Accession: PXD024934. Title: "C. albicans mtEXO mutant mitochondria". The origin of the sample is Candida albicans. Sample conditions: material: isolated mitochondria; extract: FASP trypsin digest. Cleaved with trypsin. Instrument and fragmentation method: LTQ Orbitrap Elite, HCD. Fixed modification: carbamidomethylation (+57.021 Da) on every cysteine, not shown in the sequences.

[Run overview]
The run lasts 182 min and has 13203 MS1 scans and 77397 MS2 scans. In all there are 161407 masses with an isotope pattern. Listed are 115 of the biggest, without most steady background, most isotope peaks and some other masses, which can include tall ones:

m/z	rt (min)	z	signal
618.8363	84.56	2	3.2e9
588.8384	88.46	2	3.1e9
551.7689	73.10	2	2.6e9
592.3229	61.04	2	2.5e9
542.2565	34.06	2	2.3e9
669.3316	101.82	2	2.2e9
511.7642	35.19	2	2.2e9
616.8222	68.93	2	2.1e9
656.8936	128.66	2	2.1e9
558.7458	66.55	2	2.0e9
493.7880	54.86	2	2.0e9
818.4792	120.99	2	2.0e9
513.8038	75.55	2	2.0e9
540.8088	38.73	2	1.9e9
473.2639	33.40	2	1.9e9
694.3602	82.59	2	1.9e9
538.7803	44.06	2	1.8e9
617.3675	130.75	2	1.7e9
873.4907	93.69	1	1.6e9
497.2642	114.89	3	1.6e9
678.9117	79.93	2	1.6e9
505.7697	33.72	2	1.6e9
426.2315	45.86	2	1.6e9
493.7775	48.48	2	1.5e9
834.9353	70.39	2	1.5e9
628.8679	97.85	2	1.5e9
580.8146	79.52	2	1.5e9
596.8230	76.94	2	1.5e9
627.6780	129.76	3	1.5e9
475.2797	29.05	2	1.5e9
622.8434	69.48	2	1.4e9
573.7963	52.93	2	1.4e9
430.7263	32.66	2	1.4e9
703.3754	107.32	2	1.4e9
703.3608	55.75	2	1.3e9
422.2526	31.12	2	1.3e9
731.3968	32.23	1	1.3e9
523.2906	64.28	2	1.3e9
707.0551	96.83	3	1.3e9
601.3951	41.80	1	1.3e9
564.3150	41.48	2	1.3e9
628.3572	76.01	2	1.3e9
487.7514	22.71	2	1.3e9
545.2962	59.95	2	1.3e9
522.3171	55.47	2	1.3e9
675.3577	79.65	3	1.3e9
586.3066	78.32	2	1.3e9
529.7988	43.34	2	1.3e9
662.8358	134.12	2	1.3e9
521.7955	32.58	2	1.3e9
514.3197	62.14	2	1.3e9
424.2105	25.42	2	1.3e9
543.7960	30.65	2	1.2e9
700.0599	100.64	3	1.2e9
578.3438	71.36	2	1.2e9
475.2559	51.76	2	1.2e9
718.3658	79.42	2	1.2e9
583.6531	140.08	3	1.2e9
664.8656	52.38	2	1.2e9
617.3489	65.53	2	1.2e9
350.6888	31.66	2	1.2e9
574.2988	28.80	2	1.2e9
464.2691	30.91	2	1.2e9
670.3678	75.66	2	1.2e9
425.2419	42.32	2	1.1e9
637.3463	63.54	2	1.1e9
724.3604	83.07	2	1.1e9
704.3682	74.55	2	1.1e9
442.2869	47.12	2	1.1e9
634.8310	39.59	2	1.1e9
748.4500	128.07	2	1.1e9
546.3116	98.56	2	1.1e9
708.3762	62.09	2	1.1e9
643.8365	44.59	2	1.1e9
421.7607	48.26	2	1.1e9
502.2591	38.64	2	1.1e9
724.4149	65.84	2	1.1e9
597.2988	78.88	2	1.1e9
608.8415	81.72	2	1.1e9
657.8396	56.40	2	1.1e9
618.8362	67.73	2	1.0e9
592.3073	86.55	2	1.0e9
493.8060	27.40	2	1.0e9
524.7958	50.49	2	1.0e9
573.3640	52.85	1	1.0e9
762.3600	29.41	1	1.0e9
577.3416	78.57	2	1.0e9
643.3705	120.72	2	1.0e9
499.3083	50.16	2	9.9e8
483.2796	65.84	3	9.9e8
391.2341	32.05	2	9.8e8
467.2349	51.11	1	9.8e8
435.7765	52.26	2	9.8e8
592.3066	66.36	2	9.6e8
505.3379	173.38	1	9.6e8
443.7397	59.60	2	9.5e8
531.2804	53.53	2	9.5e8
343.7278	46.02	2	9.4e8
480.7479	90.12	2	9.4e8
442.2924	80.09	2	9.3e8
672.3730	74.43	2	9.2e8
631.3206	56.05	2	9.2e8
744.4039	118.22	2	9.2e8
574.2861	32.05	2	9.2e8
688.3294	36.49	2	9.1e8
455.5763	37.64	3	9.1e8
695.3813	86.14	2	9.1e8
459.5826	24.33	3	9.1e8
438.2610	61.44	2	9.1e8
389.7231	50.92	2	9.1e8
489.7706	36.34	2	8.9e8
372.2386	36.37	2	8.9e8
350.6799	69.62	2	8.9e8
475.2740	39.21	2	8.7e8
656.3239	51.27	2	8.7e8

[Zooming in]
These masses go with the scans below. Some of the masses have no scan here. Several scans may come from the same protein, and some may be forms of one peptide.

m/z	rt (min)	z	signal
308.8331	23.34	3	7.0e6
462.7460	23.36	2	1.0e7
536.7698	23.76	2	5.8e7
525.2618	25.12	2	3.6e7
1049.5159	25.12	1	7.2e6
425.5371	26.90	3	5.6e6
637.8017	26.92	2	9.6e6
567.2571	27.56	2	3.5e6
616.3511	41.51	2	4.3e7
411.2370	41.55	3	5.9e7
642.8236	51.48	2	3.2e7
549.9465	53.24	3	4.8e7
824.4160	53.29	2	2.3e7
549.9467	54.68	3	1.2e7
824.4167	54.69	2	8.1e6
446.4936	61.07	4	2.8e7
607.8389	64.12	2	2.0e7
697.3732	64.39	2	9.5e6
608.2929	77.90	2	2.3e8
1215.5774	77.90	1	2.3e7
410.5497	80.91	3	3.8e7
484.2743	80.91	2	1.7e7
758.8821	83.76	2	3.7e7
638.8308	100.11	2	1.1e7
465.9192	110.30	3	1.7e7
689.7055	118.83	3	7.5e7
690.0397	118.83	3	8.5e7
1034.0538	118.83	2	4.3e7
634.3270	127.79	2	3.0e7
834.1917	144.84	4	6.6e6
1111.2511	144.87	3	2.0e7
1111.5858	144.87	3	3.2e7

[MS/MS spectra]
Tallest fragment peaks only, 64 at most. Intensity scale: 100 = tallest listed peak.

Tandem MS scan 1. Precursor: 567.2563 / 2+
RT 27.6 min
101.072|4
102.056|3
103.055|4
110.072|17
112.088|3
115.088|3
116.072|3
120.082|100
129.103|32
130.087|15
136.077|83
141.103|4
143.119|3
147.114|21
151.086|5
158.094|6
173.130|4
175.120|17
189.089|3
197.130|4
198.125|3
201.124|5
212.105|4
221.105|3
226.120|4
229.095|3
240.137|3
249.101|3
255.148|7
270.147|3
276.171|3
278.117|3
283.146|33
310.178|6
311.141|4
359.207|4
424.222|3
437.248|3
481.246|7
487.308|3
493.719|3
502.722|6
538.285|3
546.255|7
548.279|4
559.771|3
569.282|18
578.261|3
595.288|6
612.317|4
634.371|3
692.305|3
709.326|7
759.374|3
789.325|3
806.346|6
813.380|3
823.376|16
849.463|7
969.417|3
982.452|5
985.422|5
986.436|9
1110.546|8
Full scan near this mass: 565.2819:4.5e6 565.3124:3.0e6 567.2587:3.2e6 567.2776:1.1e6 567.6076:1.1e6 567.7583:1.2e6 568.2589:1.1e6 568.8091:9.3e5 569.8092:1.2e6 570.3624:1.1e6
Candidate: FYNNNGNYK
Confidence: 99%
Fragment ions: 120.082 (imm. F), 129.103 (y1-H2O), 130.087 (y1-NH3), 136.077 (imm. Y), 147.114 (y1), 229.095 (internal NN), 278.117 (internal YN), 283.146 (a2), 310.178 (y2), 311.141 (b2), 424.222 (y3), 481.246 (y4), 493.719 (y8^2), 578.261 (y5-NH3), 595.288 (y5), 692.305 (y6-NH3), 709.326 (y6), 806.346 (y7-NH3), 823.376 (y7), 969.417 (y8-NH3), 986.436 (y8)

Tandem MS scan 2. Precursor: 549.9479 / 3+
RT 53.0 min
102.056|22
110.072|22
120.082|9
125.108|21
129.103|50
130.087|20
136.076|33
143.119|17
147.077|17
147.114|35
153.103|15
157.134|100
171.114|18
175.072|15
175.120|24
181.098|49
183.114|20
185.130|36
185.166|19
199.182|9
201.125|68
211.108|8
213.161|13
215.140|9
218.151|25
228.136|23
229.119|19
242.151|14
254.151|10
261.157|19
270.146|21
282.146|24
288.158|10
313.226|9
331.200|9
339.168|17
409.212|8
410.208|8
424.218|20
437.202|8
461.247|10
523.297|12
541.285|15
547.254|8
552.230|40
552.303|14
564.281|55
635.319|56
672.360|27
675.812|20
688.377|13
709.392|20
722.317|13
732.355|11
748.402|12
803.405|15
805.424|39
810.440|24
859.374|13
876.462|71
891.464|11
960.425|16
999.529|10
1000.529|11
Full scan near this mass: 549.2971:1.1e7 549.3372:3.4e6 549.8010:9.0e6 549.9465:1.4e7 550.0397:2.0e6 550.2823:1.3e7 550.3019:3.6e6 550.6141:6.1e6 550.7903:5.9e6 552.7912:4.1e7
Candidate: AIIGGLYTHCGESAAK
Confidence: 90%
Fragment ions: 102.056 (imm. E), 110.072 (imm. H), 129.103 (y1-H2O), 130.087 (y1-NH3), 136.076 (imm. Y), 147.114 (y1), 157.134 (a2), 185.130 (b2), 201.125 (y2-NH3), 218.151 (y2), 228.136 (internal IGG), 675.812 (y13^2), 722.317 (y7), 732.355 (y14^2), 859.374 (y8), 960.425 (y9)

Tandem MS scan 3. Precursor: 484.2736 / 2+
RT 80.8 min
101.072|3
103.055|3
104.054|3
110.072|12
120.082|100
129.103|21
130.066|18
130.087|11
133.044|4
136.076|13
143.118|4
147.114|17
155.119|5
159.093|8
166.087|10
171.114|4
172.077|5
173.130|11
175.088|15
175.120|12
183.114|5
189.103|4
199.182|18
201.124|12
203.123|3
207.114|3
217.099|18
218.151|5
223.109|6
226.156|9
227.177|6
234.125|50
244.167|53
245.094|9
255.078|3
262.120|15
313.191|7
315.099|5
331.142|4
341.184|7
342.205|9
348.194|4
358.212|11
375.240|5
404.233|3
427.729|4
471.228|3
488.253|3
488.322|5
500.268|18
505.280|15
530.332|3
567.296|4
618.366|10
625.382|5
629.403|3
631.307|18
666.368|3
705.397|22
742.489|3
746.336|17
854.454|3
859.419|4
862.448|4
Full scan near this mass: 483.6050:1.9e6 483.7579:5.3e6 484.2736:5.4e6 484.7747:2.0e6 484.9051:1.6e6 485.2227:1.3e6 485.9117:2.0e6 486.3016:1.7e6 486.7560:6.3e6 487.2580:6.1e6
Candidate: INDHILSR
Confidence: 75%
Fragment ions: 110.072 (imm. H), 175.120 (y1), 313.191 (y5^2), 358.212 (y3-NH3), 375.240 (y3), 427.729 (y7^2), 488.322 (y4), 625.382 (y5), 854.454 (y7)

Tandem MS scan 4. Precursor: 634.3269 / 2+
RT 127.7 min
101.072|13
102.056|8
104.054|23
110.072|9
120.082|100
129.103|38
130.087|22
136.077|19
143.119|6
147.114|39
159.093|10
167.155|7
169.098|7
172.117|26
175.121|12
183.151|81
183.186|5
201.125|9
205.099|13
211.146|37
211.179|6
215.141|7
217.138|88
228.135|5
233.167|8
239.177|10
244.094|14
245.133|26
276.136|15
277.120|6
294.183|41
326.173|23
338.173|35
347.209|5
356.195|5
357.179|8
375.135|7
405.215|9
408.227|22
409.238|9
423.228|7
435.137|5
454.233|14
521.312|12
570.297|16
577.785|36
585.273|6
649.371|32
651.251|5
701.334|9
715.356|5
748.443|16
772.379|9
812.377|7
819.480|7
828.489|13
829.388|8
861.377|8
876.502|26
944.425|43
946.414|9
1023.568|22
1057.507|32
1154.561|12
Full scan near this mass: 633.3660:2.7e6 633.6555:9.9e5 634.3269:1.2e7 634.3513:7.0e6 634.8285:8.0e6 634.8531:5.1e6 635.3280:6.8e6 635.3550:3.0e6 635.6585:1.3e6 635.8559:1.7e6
Candidate: IPLDQMFEFK
Confidence: 99%
Fragment ions: 101.072 (imm. Q), 102.056 (imm. E), 104.054 (imm. M), 120.082 (imm. F), 129.103 (y1-H2O), 130.087 (y1-NH3), 147.114 (y1), 183.151 (a2), 211.146 (b2), 244.094 (internal DQ), 277.120 (internal FE), 294.183 (y2), 326.173 (internal PLD), 357.179 (internal LDQ), 375.135 (internal DQM), 405.215 (y3-H2O), 423.228 (y3), 454.233 (internal PLDQ), 570.297 (y4), 577.785 (y9^2), 585.273 (internal PLDQM), 701.334 (y5), 812.377 (y6-NH3), 944.425 (y7), 1057.507 (y8), 1154.561 (y9)
Probable co-eluting peptide: MLFGAVGAIGGFK, 2+, precursor 634.35. Ions: 245.133 (b2), 408.227 (y4), 521.312 (y5), 649.371 (y7), 748.443 (y8), 819.480 (y9), 876.502 (y10), 1023.568 (y11)

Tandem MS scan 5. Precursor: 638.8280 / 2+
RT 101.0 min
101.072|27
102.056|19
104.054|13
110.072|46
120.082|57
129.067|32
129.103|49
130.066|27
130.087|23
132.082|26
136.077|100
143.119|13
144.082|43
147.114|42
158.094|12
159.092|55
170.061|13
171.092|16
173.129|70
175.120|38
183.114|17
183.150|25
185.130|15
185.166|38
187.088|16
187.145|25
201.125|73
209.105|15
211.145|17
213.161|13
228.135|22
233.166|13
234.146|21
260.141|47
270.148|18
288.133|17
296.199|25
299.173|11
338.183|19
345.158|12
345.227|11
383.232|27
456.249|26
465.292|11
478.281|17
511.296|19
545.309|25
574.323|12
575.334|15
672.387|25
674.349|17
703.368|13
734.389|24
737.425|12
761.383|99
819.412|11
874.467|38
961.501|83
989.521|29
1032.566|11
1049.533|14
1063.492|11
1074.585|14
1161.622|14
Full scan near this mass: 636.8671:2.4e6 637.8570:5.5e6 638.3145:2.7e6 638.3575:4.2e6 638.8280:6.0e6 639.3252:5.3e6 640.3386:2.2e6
Candidate: TWGIEIDEVSK
Confidence: 90%
Fragment ions: 102.056 (imm. E), 129.103 (y1-H2O), 130.087 (y1-NH3), 147.114 (y1), 159.092 (imm. W), 234.146 (y2), 260.141 (a2), 288.133 (b2), 345.158 (b3), 819.412 (y7), 989.521 (y9)
Probable co-eluting peptide: LSISISEAEVAR, 2+, precursor 637.85. Ions: 175.120 (y1), 201.125 (b2), 345.227 (y3), 545.309 (y5), 674.349 (y6), 761.383 (y7), 874.467 (y8), 961.501 (y9), 1074.585 (y10), 1161.622 (y11)

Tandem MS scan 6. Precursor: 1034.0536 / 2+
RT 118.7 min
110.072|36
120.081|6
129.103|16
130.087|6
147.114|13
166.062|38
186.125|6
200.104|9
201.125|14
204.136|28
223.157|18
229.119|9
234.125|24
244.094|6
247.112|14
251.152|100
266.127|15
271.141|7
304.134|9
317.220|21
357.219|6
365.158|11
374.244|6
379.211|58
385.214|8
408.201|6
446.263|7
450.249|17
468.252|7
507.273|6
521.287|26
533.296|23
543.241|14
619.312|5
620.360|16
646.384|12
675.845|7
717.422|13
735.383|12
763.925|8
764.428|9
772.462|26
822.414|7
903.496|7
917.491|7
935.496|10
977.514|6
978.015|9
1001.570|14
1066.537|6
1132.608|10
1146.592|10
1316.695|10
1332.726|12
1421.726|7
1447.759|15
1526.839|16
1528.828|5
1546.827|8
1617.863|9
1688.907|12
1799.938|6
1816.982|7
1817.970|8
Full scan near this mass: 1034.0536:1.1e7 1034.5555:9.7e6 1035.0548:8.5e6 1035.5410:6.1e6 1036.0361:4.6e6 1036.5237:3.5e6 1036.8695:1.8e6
Candidate: IHQAAVDSLMGNLALSEIGK
Confidence: 99%
Fragment ions: 110.072 (imm. H), 129.103 (y1-H2O), 130.087 (y1-NH3), 147.114 (y1), 186.125 (y2-H2O), 200.104 (internal QA), 201.125 (internal SL), 204.136 (y2), 223.157 (a2), 251.152 (b2), 266.127 (internal HQ), 271.141 (internal QAA), 317.220 (y3), 379.211 (b3), 408.201 (internal HQAA), 446.263 (y4), 450.249 (b4), 521.287 (b5), 533.296 (y5), 619.312 (b12^2), 620.360 (b6), 646.384 (y6), 675.845 (b13^2), 717.422 (y7), 735.383 (b7), 822.414 (b8), 917.491 (b9-H2O), 935.496 (b9), 977.514 (y19^2), 978.015 (y19^2 isotope), 1001.570 (y10), 1066.537 (b10), 1132.608 (y11), 1332.726 (y13), 1421.726 (b14), 1447.759 (y14), 1528.828 (y15-H2O), 1546.827 (y15), 1617.863 (y16), 1688.907 (y17), 1799.938 (y18-NH3)

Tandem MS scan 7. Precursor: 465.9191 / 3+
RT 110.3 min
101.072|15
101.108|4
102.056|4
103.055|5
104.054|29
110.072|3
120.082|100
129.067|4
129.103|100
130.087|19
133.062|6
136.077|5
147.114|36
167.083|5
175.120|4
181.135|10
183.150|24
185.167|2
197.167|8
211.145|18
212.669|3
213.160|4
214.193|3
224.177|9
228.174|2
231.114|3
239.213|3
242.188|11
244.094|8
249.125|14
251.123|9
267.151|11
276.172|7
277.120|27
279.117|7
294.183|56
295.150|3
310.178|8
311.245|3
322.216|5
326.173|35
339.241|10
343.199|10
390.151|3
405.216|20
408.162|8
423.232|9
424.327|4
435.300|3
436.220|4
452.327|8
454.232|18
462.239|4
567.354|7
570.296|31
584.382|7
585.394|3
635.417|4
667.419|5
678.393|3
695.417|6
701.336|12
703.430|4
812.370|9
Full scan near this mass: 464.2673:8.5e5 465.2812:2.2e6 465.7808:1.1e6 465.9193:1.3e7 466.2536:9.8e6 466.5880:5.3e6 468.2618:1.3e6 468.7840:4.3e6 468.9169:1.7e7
Against scan 4, this peptide measures about 128.10 Da heavier. Shared peaks include that scan's y1, y2, y4 and y5. Shifted by that mass: scan 4's b2 to 339.241 (b3 here).
Candidate: KIPLDQMFEFK
Confidence: 99%
Fragment ions: 101.072 (imm. Q), 101.108 (a1), 102.056 (imm. E), 104.054 (imm. M), 120.082 (imm. F), 129.103 (y1-H2O), 130.087 (y1-NH3), 147.114 (y1), 183.150 (internal IP-CO), 211.145 (internal IP), 214.193 (a2), 224.177 (b2-H2O), 242.188 (b2), 244.094 (internal DQ), 249.125 (internal FE-CO), 251.123 (internal MF-CO), 276.172 (y2-H2O), 277.120 (internal FE), 279.117 (internal MF), 294.183 (y2), 311.245 (a3), 322.216 (b3-NH3), 326.173 (internal PLD), 339.241 (b3), 390.151 (internal MFE-H2O), 405.216 (y3-H2O), 408.162 (internal MFE), 435.300 (b4-NH3), 452.327 (b4), 454.232 (internal PLDQ), 567.354 (b5), 570.296 (y4), 667.419 (a6), 678.393 (b6-NH3), 695.417 (b6), 701.336 (y5), 812.370 (y6-NH3)

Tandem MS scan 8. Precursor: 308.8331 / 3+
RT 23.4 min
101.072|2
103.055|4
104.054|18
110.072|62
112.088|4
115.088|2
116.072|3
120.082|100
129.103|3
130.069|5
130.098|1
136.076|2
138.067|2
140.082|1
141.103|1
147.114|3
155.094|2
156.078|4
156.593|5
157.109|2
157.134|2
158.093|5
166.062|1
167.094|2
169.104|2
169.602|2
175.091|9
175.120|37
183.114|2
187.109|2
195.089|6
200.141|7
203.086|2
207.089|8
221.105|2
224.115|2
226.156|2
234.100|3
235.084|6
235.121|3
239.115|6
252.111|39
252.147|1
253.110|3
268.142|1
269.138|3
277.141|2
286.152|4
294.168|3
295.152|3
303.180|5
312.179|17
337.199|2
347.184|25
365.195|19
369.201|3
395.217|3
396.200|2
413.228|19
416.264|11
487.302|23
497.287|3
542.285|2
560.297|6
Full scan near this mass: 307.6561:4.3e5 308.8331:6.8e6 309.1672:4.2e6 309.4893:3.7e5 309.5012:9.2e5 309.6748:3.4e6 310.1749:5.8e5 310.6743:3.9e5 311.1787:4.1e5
Candidate: HNIFTHR
Confidence: 99%
Fragment ions: 110.072 (imm. H), 112.088 (imm. R-NH3), 120.082 (imm. F), 156.593 (y2^2), 157.109 (y1-H2O), 158.093 (y1-NH3), 175.120 (y1), 221.105 (internal TH-H2O), 224.115 (a2), 234.100 (b2-H2O), 235.084 (b2-NH3), 239.115 (internal TH), 252.111 (b2), 294.168 (y2-H2O), 295.152 (y2-NH3), 312.179 (y2), 347.184 (b3-H2O), 365.195 (b3), 395.217 (y3-H2O), 396.200 (y3-NH3), 413.228 (y3), 542.285 (y4-H2O), 560.297 (y4)

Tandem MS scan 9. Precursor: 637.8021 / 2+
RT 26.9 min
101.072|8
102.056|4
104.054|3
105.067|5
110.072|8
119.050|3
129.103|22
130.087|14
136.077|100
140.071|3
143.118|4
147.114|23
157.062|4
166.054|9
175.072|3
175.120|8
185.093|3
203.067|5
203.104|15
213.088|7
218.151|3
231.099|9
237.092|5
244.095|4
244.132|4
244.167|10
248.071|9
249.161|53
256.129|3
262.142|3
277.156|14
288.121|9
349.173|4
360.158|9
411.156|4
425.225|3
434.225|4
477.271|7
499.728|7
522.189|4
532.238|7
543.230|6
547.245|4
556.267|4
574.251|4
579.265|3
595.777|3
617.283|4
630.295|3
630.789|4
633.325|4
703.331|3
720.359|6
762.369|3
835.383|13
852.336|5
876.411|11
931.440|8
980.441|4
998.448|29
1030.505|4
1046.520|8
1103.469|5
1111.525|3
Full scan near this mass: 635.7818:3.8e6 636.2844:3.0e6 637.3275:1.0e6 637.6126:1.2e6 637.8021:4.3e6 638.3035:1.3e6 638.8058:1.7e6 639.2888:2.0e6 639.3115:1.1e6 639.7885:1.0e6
Candidate: YLYDQDKSDK
Confidence: 99%
Fragment ions: 101.072 (imm. Q), 129.103 (y1-H2O), 130.087 (y1-NH3), 136.077 (imm. Y), 147.114 (y1), 175.072 (internal SD-CO), 203.067 (internal SD), 244.095 (internal DQ), 244.132 (y2-H2O), 249.161 (a2), 262.142 (y2), 277.156 (b2), 349.173 (y3), 477.271 (y4), 499.728 (y8^2), 522.189 (internal YDQD), 556.267 (y9^2), 703.331 (y6-NH3), 720.359 (y6), 835.383 (y7), 980.441 (y8-H2O), 998.448 (y8), 1111.525 (y9)

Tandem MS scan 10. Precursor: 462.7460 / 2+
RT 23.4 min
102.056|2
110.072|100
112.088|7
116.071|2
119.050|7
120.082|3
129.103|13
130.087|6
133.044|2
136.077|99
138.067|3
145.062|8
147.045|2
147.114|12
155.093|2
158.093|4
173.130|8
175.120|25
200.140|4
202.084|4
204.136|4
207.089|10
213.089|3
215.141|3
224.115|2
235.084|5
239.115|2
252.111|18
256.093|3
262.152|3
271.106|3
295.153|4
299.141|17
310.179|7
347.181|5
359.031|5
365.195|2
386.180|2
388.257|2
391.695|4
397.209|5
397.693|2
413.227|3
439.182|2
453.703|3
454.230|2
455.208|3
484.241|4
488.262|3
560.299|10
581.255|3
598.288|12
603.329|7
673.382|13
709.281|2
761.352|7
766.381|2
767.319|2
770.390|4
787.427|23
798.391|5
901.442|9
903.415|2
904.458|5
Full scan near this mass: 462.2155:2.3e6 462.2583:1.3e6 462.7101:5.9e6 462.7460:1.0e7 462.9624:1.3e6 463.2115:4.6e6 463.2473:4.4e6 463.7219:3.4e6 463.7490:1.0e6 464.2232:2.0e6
The same neutral mass as scan 8, at another charge and at about the same time. The peaks in common include scan 8's b2, b3, y1, y3 and y4.
Candidate: HNIFTHR
Confidence: 99%
Fragment ions: 110.072 (imm. H), 112.088 (imm. R-NH3), 120.082 (imm. F), 158.093 (y1-NH3), 175.120 (y1), 224.115 (a2), 235.084 (b2-NH3), 239.115 (internal TH), 252.111 (b2), 295.153 (y2-NH3), 347.181 (b3-H2O), 365.195 (b3), 413.227 (y3), 454.230 (precursor-NH3^2), 560.299 (y4), 673.382 (y5), 787.427 (y6)

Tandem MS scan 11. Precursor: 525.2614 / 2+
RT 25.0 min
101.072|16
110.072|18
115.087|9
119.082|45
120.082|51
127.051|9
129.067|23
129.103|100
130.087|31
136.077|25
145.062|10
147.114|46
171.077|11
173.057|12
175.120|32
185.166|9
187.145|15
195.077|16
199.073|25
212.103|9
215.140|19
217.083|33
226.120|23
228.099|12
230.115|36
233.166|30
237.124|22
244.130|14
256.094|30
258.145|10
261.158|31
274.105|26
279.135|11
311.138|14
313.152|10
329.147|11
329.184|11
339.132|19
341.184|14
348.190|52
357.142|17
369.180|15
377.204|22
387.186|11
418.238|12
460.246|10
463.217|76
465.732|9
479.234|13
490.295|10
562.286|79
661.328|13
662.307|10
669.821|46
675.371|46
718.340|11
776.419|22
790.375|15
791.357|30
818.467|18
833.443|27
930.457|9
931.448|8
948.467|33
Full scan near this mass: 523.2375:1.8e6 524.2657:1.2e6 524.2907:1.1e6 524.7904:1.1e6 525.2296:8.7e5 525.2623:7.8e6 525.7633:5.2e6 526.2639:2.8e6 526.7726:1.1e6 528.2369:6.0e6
Candidate: TN[+0.9840]GTLVDSNK
Confidence: 99%
Fragment ions: 129.103 (y1-H2O), 130.087 (y1-NH3), 145.062 (internal N[+0.9840]G-CO), 147.114 (y1), 173.057 (internal N[+0.9840]G), 187.145 (internal TL-CO), 199.073 (b2-H2O), 215.140 (internal TL), 217.083 (b2), 244.130 (y2-NH3), 256.094 (b3-H2O), 261.158 (y2), 274.105 (b3), 329.184 (y6-H2O^2), 348.190 (y3), 357.142 (b4-H2O), 463.217 (y4), 465.732 (y9-H2O^2), 562.286 (y5), 675.371 (y6), 776.419 (y7), 833.443 (y8), 930.457 (y9-H2O), 931.448 (y9-NH3), 948.467 (y9)

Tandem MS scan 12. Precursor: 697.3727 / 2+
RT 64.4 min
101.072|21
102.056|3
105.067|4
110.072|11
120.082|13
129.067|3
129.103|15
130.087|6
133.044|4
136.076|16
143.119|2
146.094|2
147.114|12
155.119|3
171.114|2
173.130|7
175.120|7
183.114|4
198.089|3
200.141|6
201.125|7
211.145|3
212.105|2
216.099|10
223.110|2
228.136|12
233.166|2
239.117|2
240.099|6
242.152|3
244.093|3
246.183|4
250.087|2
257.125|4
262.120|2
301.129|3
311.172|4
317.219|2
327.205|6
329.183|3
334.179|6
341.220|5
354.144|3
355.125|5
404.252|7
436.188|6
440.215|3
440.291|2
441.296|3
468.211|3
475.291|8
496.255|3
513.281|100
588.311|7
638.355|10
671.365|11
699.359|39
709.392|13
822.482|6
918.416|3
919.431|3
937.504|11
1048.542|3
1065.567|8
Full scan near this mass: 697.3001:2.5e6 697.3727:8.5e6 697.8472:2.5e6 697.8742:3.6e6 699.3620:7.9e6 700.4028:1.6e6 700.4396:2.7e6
Candidate: LSQQDLAYASAVK
Confidence: 99%
Fragment ions: 101.072 (imm. Q), 129.103 (y1-H2O), 130.087 (y1-NH3), 136.076 (imm. Y), 147.114 (y1), 173.130 (a2), 183.114 (b2-H2O), 201.125 (b2), 246.183 (y2), 311.172 (b3-H2O), 317.219 (y3), 329.183 (b3), 404.252 (y4), 440.215 (b4-NH3), 475.291 (y5), 588.311 (y11-H2O^2), 638.355 (y6), 709.392 (y7), 822.482 (y8), 937.504 (y9), 1048.542 (y10-NH3), 1065.567 (y10)

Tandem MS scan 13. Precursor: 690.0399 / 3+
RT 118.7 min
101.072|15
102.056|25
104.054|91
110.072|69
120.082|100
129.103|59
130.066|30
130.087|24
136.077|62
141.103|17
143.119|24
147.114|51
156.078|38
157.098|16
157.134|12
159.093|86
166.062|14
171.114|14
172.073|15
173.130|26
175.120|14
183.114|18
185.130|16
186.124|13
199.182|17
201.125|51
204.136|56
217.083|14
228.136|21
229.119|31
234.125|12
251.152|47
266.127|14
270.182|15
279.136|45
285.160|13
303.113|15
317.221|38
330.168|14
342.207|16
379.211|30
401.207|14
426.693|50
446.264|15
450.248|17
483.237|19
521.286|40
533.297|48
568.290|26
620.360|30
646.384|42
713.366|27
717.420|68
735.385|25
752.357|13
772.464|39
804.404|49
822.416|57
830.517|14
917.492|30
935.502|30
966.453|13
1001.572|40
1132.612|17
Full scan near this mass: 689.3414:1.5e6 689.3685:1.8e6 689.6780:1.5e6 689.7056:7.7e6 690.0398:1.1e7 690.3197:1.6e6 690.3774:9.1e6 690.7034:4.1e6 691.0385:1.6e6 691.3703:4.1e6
Candidate: IHQAAVDSLMGNLALSEIGK isolated at M+1
Confidence: 99%
Fragment ions: 101.072 (imm. Q), 102.056 (imm. E), 104.054 (imm. M), 110.072 (imm. H), 129.103 (y1-H2O), 130.087 (y1-NH3), 143.119 (internal AV-CO), 147.114 (y1), 157.134 (internal LA-CO), 171.114 (internal AV), 172.073 (internal GN), 173.130 (internal SL-CO), 183.114 (internal SL-H2O), 185.130 (internal LA), 186.124 (y2-H2O), 201.125 (internal SL), 204.136 (y2), 217.083 (internal SE), 228.136 (internal NL), 251.152 (b2), 266.127 (internal HQ), 285.160 (internal GNL), 303.113 (internal MGN), 317.221 (y3), 330.168 (internal LSE), 379.211 (b3), 401.207 (internal ALSE), 446.264 (y4), 450.248 (b4), 521.286 (b5), 533.297 (y5), 620.360 (b6), 646.384 (y6), 717.420 (y7), 735.385 (b7), 804.404 (b8-H2O), 822.416 (b8), 917.492 (b9-H2O), 935.502 (b9), 1001.572 (y10), 1132.612 (y11)

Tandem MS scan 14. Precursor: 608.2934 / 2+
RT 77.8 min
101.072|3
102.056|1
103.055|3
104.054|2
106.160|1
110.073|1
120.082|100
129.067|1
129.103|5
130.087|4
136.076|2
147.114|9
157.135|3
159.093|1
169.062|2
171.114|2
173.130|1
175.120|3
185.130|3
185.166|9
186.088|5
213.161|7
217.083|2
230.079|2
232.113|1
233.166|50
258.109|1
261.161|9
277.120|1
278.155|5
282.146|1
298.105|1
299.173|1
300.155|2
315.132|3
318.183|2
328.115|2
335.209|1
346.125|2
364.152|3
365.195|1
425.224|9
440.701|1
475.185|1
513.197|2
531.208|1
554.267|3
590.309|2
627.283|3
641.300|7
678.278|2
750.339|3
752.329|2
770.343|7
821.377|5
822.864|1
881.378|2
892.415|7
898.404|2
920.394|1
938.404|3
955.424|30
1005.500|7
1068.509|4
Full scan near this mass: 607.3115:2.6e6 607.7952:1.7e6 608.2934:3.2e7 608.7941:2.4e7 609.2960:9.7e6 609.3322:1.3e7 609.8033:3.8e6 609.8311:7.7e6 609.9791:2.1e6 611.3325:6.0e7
Candidate: FLGQESEFMK
Confidence: 99%
Fragment ions: 101.072 (imm. Q), 102.056 (imm. E), 104.054 (imm. M), 120.082 (imm. F), 129.103 (y1-H2O), 130.087 (y1-NH3), 147.114 (y1), 171.114 (internal LG), 186.088 (internal GQ), 217.083 (internal ES), 233.166 (a2), 258.109 (internal QE), 261.161 (b2), 277.120 (internal EF), 278.155 (y2), 299.173 (internal LGQ), 315.132 (internal GQE), 318.183 (b3), 328.115 (internal ESE-H2O), 346.125 (internal ESE), 364.152 (internal SEF), 425.224 (y3), 440.701 (y7-H2O^2), 554.267 (y4), 641.300 (y5), 752.329 (y6-H2O), 770.343 (y6), 881.378 (y7-NH3), 898.404 (y7), 938.404 (y8-NH3), 955.424 (y8), 1068.509 (y9)

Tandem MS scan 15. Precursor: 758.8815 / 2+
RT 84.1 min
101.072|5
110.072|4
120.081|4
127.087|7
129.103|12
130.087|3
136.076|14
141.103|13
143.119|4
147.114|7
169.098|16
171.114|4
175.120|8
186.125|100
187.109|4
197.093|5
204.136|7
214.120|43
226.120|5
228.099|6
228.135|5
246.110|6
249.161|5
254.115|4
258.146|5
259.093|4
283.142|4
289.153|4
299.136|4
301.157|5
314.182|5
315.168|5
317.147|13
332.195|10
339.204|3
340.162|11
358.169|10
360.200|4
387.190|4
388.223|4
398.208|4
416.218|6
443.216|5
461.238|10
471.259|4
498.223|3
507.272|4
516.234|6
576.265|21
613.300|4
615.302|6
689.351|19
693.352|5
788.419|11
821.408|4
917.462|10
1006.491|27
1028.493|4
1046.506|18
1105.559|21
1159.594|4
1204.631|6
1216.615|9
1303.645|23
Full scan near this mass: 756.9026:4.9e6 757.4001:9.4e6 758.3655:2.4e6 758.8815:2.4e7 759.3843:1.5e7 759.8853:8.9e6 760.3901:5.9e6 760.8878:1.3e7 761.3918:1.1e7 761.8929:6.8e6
Candidate: NVSGIEEVIDEQGK
Confidence: 99%
Fragment ions: 101.072 (imm. Q), 129.103 (y1-H2O), 130.087 (y1-NH3), 143.119 (internal GI-CO), 147.114 (y1), 171.114 (internal GI), 186.125 (a2), 187.109 (y2-NH3), 197.093 (b2-NH3), 204.136 (y2), 214.120 (b2), 258.146 (internal SGI), 259.093 (internal EE), 283.142 (b3-H2O), 314.182 (y3-H2O), 315.168 (y3-NH3), 332.195 (y3), 340.162 (b4-H2O), 387.190 (internal SGIE), 461.238 (y4), 471.259 (b5), 576.265 (y5), 689.351 (y6), 693.352 (y13-NH3^2), 788.419 (y7), 917.462 (y8), 1028.493 (y9-H2O), 1046.506 (y9), 1159.594 (y10), 1216.615 (y11), 1303.645 (y12)

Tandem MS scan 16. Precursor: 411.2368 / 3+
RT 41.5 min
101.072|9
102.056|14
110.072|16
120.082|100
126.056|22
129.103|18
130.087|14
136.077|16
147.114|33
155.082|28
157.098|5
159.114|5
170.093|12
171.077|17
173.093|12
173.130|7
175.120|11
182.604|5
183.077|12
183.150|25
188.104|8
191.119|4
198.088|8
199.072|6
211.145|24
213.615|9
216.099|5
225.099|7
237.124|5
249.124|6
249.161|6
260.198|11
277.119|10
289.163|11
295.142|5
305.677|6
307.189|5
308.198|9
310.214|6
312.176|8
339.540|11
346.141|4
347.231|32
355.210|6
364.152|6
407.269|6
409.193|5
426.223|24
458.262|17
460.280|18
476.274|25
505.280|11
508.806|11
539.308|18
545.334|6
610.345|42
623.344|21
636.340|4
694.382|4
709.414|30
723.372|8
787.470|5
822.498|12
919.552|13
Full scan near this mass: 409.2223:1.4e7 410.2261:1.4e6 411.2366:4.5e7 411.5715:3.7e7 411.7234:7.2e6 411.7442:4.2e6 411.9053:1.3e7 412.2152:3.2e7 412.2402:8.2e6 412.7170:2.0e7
Candidate: QSPPLVALHNR
Confidence: 99%
Fragment ions: 101.072 (a1), 110.072 (imm. H), 175.120 (y1), 188.104 (a2), 198.088 (b2-H2O), 199.072 (b2-NH3), 213.615 (y3^2), 216.099 (b2), 289.163 (y2), 295.142 (b3-H2O), 305.677 (y5^2), 307.189 (y8^3), 308.198 (internal PPL), 310.214 (internal PLV), 339.540 (y9^3), 355.210 (y6^2), 407.269 (internal PPLV), 409.193 (y3-NH3), 426.223 (y3), 460.280 (y8^2), 505.280 (b5-H2O), 508.806 (y9^2), 539.308 (y4), 610.345 (y5), 709.414 (y6), 822.498 (y7), 919.552 (y8)

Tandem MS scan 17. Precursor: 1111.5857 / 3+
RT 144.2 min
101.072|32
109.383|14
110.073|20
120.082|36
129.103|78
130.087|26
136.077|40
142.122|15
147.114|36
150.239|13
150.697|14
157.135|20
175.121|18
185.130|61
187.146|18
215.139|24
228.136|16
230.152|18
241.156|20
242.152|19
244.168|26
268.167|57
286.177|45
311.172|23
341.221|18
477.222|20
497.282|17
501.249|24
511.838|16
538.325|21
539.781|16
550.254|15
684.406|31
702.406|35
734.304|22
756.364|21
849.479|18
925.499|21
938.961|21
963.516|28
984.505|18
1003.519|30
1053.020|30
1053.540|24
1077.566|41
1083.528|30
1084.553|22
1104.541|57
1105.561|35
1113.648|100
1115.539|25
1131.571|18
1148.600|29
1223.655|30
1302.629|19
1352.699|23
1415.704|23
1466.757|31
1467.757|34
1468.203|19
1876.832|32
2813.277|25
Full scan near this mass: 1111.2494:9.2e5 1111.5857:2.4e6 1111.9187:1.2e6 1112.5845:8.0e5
Candidate: LATLSQCLNLITKPEESDGLANNFGLNTLGK isolated at M+1
Confidence: 85%
Fragment ions: 120.082 (imm. F), 129.103 (y1-H2O), 130.087 (y1-NH3), 147.114 (y1), 157.135 (a2), 185.130 (b2), 268.167 (b3-H2O), 286.177 (b3), 501.249 (internal CLNL), 684.406 (y7-H2O), 702.406 (y7), 756.364 (b7-H2O), 849.479 (y8), 963.516 (y9), 1053.020 (y20^2), 1077.566 (y10), 1105.561 (precursor-NH3^3), 1131.571 (y11-NH3), 1148.600 (y11), 1415.704 (y14-H2O)

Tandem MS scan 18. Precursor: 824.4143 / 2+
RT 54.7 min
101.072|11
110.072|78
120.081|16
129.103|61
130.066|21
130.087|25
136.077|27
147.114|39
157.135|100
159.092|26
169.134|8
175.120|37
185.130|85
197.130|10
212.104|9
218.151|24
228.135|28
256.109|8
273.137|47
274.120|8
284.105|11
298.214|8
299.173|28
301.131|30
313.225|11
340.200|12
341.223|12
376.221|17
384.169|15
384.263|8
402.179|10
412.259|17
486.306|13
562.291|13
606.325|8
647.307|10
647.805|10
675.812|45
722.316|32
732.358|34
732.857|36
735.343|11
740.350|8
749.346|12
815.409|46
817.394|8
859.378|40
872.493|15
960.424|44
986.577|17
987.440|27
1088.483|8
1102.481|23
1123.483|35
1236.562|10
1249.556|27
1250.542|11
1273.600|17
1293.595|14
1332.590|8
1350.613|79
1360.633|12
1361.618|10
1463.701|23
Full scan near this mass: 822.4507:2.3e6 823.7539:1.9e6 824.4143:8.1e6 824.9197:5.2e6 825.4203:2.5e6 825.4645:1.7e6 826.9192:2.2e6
The same neutral mass as scan 2, at another charge, but 2 min later. Recurring here: that scan's b2, y1, y2, y7, y8, y9, y13^2 and y14^2.
Candidate: AIIGGLYTHCGESAAK
Confidence: 99%
Fragment ions: 110.072 (imm. H), 129.103 (y1-H2O), 130.087 (y1-NH3), 136.077 (imm. Y), 147.114 (y1), 157.135 (a2), 185.130 (b2), 218.151 (y2), 228.135 (internal IGG), 298.214 (b3), 341.223 (internal IIGG), 376.221 (y4), 384.169 (internal YTH-H2O), 384.263 (a5), 402.179 (internal YTH), 412.259 (b5), 562.291 (y6), 647.307 (y12^2), 647.805 (y12^2 isotope), 675.812 (y13^2), 722.316 (y7), 732.358 (y14^2), 732.857 (y14^2 isotope), 815.409 (precursor-H2O^2), 859.378 (y8), 960.424 (y9), 1123.483 (y10), 1236.562 (y11), 1293.595 (y12), 1350.613 (y13), 1463.701 (y14)

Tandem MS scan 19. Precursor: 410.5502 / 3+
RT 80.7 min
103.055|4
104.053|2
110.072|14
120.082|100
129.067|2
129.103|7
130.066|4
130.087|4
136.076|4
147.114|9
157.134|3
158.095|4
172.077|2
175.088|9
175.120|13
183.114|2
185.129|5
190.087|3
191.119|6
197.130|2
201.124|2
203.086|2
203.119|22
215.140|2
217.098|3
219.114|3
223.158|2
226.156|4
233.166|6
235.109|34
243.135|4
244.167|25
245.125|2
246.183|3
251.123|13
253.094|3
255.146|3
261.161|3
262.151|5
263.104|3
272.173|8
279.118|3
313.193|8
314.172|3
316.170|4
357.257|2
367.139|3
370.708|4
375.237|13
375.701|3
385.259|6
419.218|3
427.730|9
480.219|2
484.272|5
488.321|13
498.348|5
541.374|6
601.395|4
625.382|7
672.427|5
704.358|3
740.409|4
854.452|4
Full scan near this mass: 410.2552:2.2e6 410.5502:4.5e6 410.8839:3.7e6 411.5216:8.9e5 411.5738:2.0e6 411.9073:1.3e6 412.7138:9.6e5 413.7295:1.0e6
Candidate: DFINDHILSR
Confidence: 99%
Fragment ions: 110.072 (imm. H), 120.082 (imm. F), 158.095 (y1-NH3), 175.120 (y1), 183.114 (internal LS-H2O), 201.124 (internal LS), 233.166 (internal FI-CO), 235.109 (a2), 245.125 (y2-NH3), 253.094 (internal DH), 261.161 (internal FI), 262.151 (y2), 263.104 (b2), 313.193 (y5^2), 367.139 (internal NDH), 370.708 (y6^2), 375.237 (y3), 419.218 (y7-NH3^2), 427.730 (y7^2), 480.219 (internal INDH), 484.272 (y8^2), 488.321 (y4), 625.382 (y5), 740.409 (y6), 854.452 (y7)

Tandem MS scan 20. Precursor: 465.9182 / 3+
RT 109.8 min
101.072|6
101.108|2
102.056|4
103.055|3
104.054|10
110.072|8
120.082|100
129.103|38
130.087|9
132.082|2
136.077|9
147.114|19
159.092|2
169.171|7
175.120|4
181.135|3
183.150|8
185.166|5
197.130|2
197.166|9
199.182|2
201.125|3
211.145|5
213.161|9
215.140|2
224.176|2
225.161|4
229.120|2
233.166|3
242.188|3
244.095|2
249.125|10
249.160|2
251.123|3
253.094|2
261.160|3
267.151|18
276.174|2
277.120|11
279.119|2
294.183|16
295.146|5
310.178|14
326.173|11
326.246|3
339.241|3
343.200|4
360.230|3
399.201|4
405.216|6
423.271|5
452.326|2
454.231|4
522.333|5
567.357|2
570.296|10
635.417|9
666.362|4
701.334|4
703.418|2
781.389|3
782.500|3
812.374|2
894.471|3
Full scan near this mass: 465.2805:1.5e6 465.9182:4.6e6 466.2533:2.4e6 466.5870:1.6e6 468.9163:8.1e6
The same precursor as scan 7. The peaks in common include that scan's b2, b3, b4, b5, y1, y2, y4 and y5.
Candidate: KIPLDQMFEFK
Confidence: 99%
Fragment ions: 101.072 (imm. Q), 101.108 (a1), 102.056 (imm. E), 104.054 (imm. M), 120.082 (imm. F), 129.103 (y1-H2O), 130.087 (y1-NH3), 147.114 (y1), 183.150 (internal IP-CO), 201.125 (internal LD-CO), 211.145 (internal IP), 224.176 (b2-H2O), 225.161 (b2-NH3), 229.120 (internal LD), 242.188 (b2), 244.095 (internal DQ), 249.125 (internal FE-CO), 251.123 (internal MF-CO), 276.174 (y2-H2O), 277.120 (internal FE), 279.119 (internal MF), 294.183 (y2), 326.173 (internal PLD), 339.241 (b3), 405.216 (y3-H2O), 452.326 (b4), 454.231 (internal PLDQ), 567.357 (b5), 570.296 (y4), 701.334 (y5), 812.374 (y6-NH3)

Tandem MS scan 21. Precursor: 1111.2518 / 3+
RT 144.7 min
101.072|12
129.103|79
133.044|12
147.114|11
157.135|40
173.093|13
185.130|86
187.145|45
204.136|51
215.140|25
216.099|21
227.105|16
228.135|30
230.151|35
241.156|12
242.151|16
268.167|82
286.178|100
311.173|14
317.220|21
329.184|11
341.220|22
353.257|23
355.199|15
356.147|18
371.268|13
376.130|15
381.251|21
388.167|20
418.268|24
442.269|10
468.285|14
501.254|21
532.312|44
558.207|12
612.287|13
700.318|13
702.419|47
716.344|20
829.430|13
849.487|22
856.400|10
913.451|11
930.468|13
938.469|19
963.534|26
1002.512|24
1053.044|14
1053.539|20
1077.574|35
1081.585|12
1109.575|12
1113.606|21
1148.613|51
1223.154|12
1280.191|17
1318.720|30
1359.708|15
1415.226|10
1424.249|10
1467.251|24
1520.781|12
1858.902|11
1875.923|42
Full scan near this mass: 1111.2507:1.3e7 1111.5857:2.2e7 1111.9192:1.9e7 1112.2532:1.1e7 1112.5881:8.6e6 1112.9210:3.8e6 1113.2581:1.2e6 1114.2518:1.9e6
Candidate: LATLSQCLNLITKPEESDGLANNFGLNTLGK
Confidence: 99%
Fragment ions: 101.072 (imm. Q), 129.103 (y1-H2O), 133.044 (imm. C(cam)), 147.114 (y1), 157.135 (a2), 173.093 (internal AT), 185.130 (b2), 187.145 (internal TL-CO), 204.136 (y2), 215.140 (internal TL), 216.099 (internal SQ), 227.105 (internal PE), 228.135 (internal LN), 230.151 (internal TK), 242.151 (internal GLA), 268.167 (b3-H2O), 286.178 (b3), 311.173 (internal LSQ-H2O), 317.220 (y3), 329.184 (internal LSQ), 341.220 (internal LNL), 355.199 (internal KPE), 356.147 (internal PEE), 376.130 (internal SQC), 381.251 (b4-H2O), 388.167 (internal CLN), 418.268 (y4), 442.269 (internal NLIT), 468.285 (b5-H2O), 501.254 (internal CLNL), 532.312 (y5), 558.207 (internal PEESD), 702.419 (y7), 849.487 (y8), 938.469 (y18^2), 963.534 (y9), 1002.512 (y19^2), 1053.044 (y20^2), 1053.539 (y20^2 isotope), 1077.574 (y10), 1109.575 (y21^2), 1148.613 (y11), 1223.154 (y23^2), 1318.720 (y13), 1359.708 (y25^2), 1415.226 (y26-NH3^2), 1467.251 (y27^2), 1520.781 (y15), 1858.902 (y18-NH3), 1875.923 (y18)

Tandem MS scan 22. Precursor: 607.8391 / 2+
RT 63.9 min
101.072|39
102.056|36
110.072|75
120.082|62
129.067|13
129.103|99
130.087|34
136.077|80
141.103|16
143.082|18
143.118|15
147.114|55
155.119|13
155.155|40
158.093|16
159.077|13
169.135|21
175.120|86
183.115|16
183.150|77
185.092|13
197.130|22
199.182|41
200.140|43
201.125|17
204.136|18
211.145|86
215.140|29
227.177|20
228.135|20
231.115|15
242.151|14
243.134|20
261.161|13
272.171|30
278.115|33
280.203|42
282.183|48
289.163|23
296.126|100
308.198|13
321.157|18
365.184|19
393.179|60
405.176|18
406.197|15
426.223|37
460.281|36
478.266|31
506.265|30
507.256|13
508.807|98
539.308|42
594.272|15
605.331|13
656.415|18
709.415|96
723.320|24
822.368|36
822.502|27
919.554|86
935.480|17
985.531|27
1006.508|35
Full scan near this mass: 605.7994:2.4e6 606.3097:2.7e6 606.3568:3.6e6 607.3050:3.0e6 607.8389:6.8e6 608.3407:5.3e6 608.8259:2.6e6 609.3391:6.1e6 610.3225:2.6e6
Relative to scan 16, the neutral mass is about 17.02 Da lighter. The peaks in common include that scan's y2, y3, y4, y6, y7, y8, y8^2 and y9^2.
Candidate: [-17.0265]-QSPPLVALHNR
Confidence: 99%
Fragment ions: 101.072 (imm. Q), 110.072 (imm. H), 158.093 (y1-NH3), 175.120 (y1), 278.115 (b3-H2O), 289.163 (y2), 296.126 (b3), 308.198 (internal PPL), 365.184 (a4), 393.179 (b4), 426.223 (y3), 460.281 (y8^2), 478.266 (a5), 506.265 (b5), 508.807 (y9^2), 539.308 (y4), 605.331 (b6), 709.415 (y6), 822.502 (y7), 919.554 (y8)

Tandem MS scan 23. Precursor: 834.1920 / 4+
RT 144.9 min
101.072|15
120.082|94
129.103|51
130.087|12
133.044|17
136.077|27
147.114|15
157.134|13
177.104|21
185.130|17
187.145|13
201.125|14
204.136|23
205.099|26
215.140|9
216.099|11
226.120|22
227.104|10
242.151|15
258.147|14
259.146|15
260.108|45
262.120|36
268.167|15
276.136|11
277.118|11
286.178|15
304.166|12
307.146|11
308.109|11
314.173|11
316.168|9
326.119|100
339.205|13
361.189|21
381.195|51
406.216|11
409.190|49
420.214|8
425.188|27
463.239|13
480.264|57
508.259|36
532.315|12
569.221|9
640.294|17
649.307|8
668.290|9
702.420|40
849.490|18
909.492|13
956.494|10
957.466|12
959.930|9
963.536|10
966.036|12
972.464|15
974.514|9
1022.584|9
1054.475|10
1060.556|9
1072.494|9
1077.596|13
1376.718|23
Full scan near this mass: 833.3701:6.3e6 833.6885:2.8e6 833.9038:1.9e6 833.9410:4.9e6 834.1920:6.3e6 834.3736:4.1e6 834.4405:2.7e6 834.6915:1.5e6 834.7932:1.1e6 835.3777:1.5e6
Candidate: LATLSQCLNLITKPEESDGLANNFGLNTLGK isolated at M+2
Confidence: 85%
Fragment ions: 101.072 (imm. Q), 120.082 (imm. F), 129.103 (y1-H2O), 130.087 (y1-NH3), 133.044 (imm. C(cam)), 147.114 (y1), 157.134 (a2), 185.130 (b2), 201.125 (y4-NH3^2), 204.136 (y2), 242.151 (internal GLA), 258.147 (y5-NH3^2), 268.167 (b3-H2O), 286.178 (b3), 532.315 (y5), 702.420 (y7), 849.490 (y8), 963.536 (y9), 1060.556 (y10-NH3)

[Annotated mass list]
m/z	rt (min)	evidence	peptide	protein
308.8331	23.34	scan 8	HNIFTHR	MRPL3
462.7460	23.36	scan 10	HNIFTHR	MRPL3
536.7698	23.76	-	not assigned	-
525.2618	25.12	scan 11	TN[+0.9840]GTLVDSNK	MRPL3
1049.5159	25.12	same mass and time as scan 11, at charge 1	TN[+0.9840]GTLVDSNK	MRPL3
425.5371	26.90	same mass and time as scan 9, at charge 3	YLYDQDKSDK	MRPL3
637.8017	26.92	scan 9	YLYDQDKSDK	MRPL3
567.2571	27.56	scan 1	FYNNNGNYK	MRPL3
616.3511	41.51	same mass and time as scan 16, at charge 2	QSPPLVALHNR	MRPL3
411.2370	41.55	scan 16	QSPPLVALHNR	MRPL3
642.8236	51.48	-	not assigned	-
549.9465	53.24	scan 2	AIIGGLYTHCGESAAK	MRPL3
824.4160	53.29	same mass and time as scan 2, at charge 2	AIIGGLYTHCGESAAK	MRPL3
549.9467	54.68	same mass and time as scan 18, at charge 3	AIIGGLYTHCGESAAK	MRPL3
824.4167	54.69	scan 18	AIIGGLYTHCGESAAK	MRPL3
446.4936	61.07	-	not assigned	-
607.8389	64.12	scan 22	[-17.0265]-QSPPLVALHNR	MRPL3
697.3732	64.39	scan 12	LSQQDLAYASAVK	MRPL3
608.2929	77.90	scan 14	FLGQESEFMK	MRPL3
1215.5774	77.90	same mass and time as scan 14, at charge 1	FLGQESEFMK	MRPL3
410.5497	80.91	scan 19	DFINDHILSR	MRPL3
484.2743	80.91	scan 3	INDHILSR (uncertain)	MRPL3, if the peptide is right
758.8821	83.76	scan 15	NVSGIEEVIDEQGK	MRPL3
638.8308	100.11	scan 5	TWGIEIDEVSK	MRPL3
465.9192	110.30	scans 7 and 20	KIPLDQMFEFK	MRPL3
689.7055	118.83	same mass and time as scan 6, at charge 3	IHQAAVDSLMGNLALSEIGK	MRPL3
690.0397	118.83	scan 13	IHQAAVDSLMGNLALSEIGK isolated at M+1	MRPL3
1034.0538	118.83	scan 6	IHQAAVDSLMGNLALSEIGK	MRPL3
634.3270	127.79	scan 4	IPLDQMFEFK	MRPL3
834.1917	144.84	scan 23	LATLSQCLNLITKPEESDGLANNFGLNTLGK isolated at M+2	MRPL3
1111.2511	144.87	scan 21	LATLSQCLNLITKPEESDGLANNFGLNTLGK	MRPL3
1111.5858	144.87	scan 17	LATLSQCLNLITKPEESDGLANNFGLNTLGK isolated at M+1	MRPL3

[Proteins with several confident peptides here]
- Scans 1, 2, 4, 5, 6, 7, 8, 9, 10, 11, 12, 13, 14, 15, 16, 17, 18, 19, 20, 21, 22 and 23: 15 peptides of Mitochondrial 54S ribosomal protein YmL3 (MRPL3, Q5A798). These scans cover residues 57-66, 83-89, 97-107, 116-146, 168-198, 202-211 and 217-299 of its 404 residues. Scan 3 may belong here too.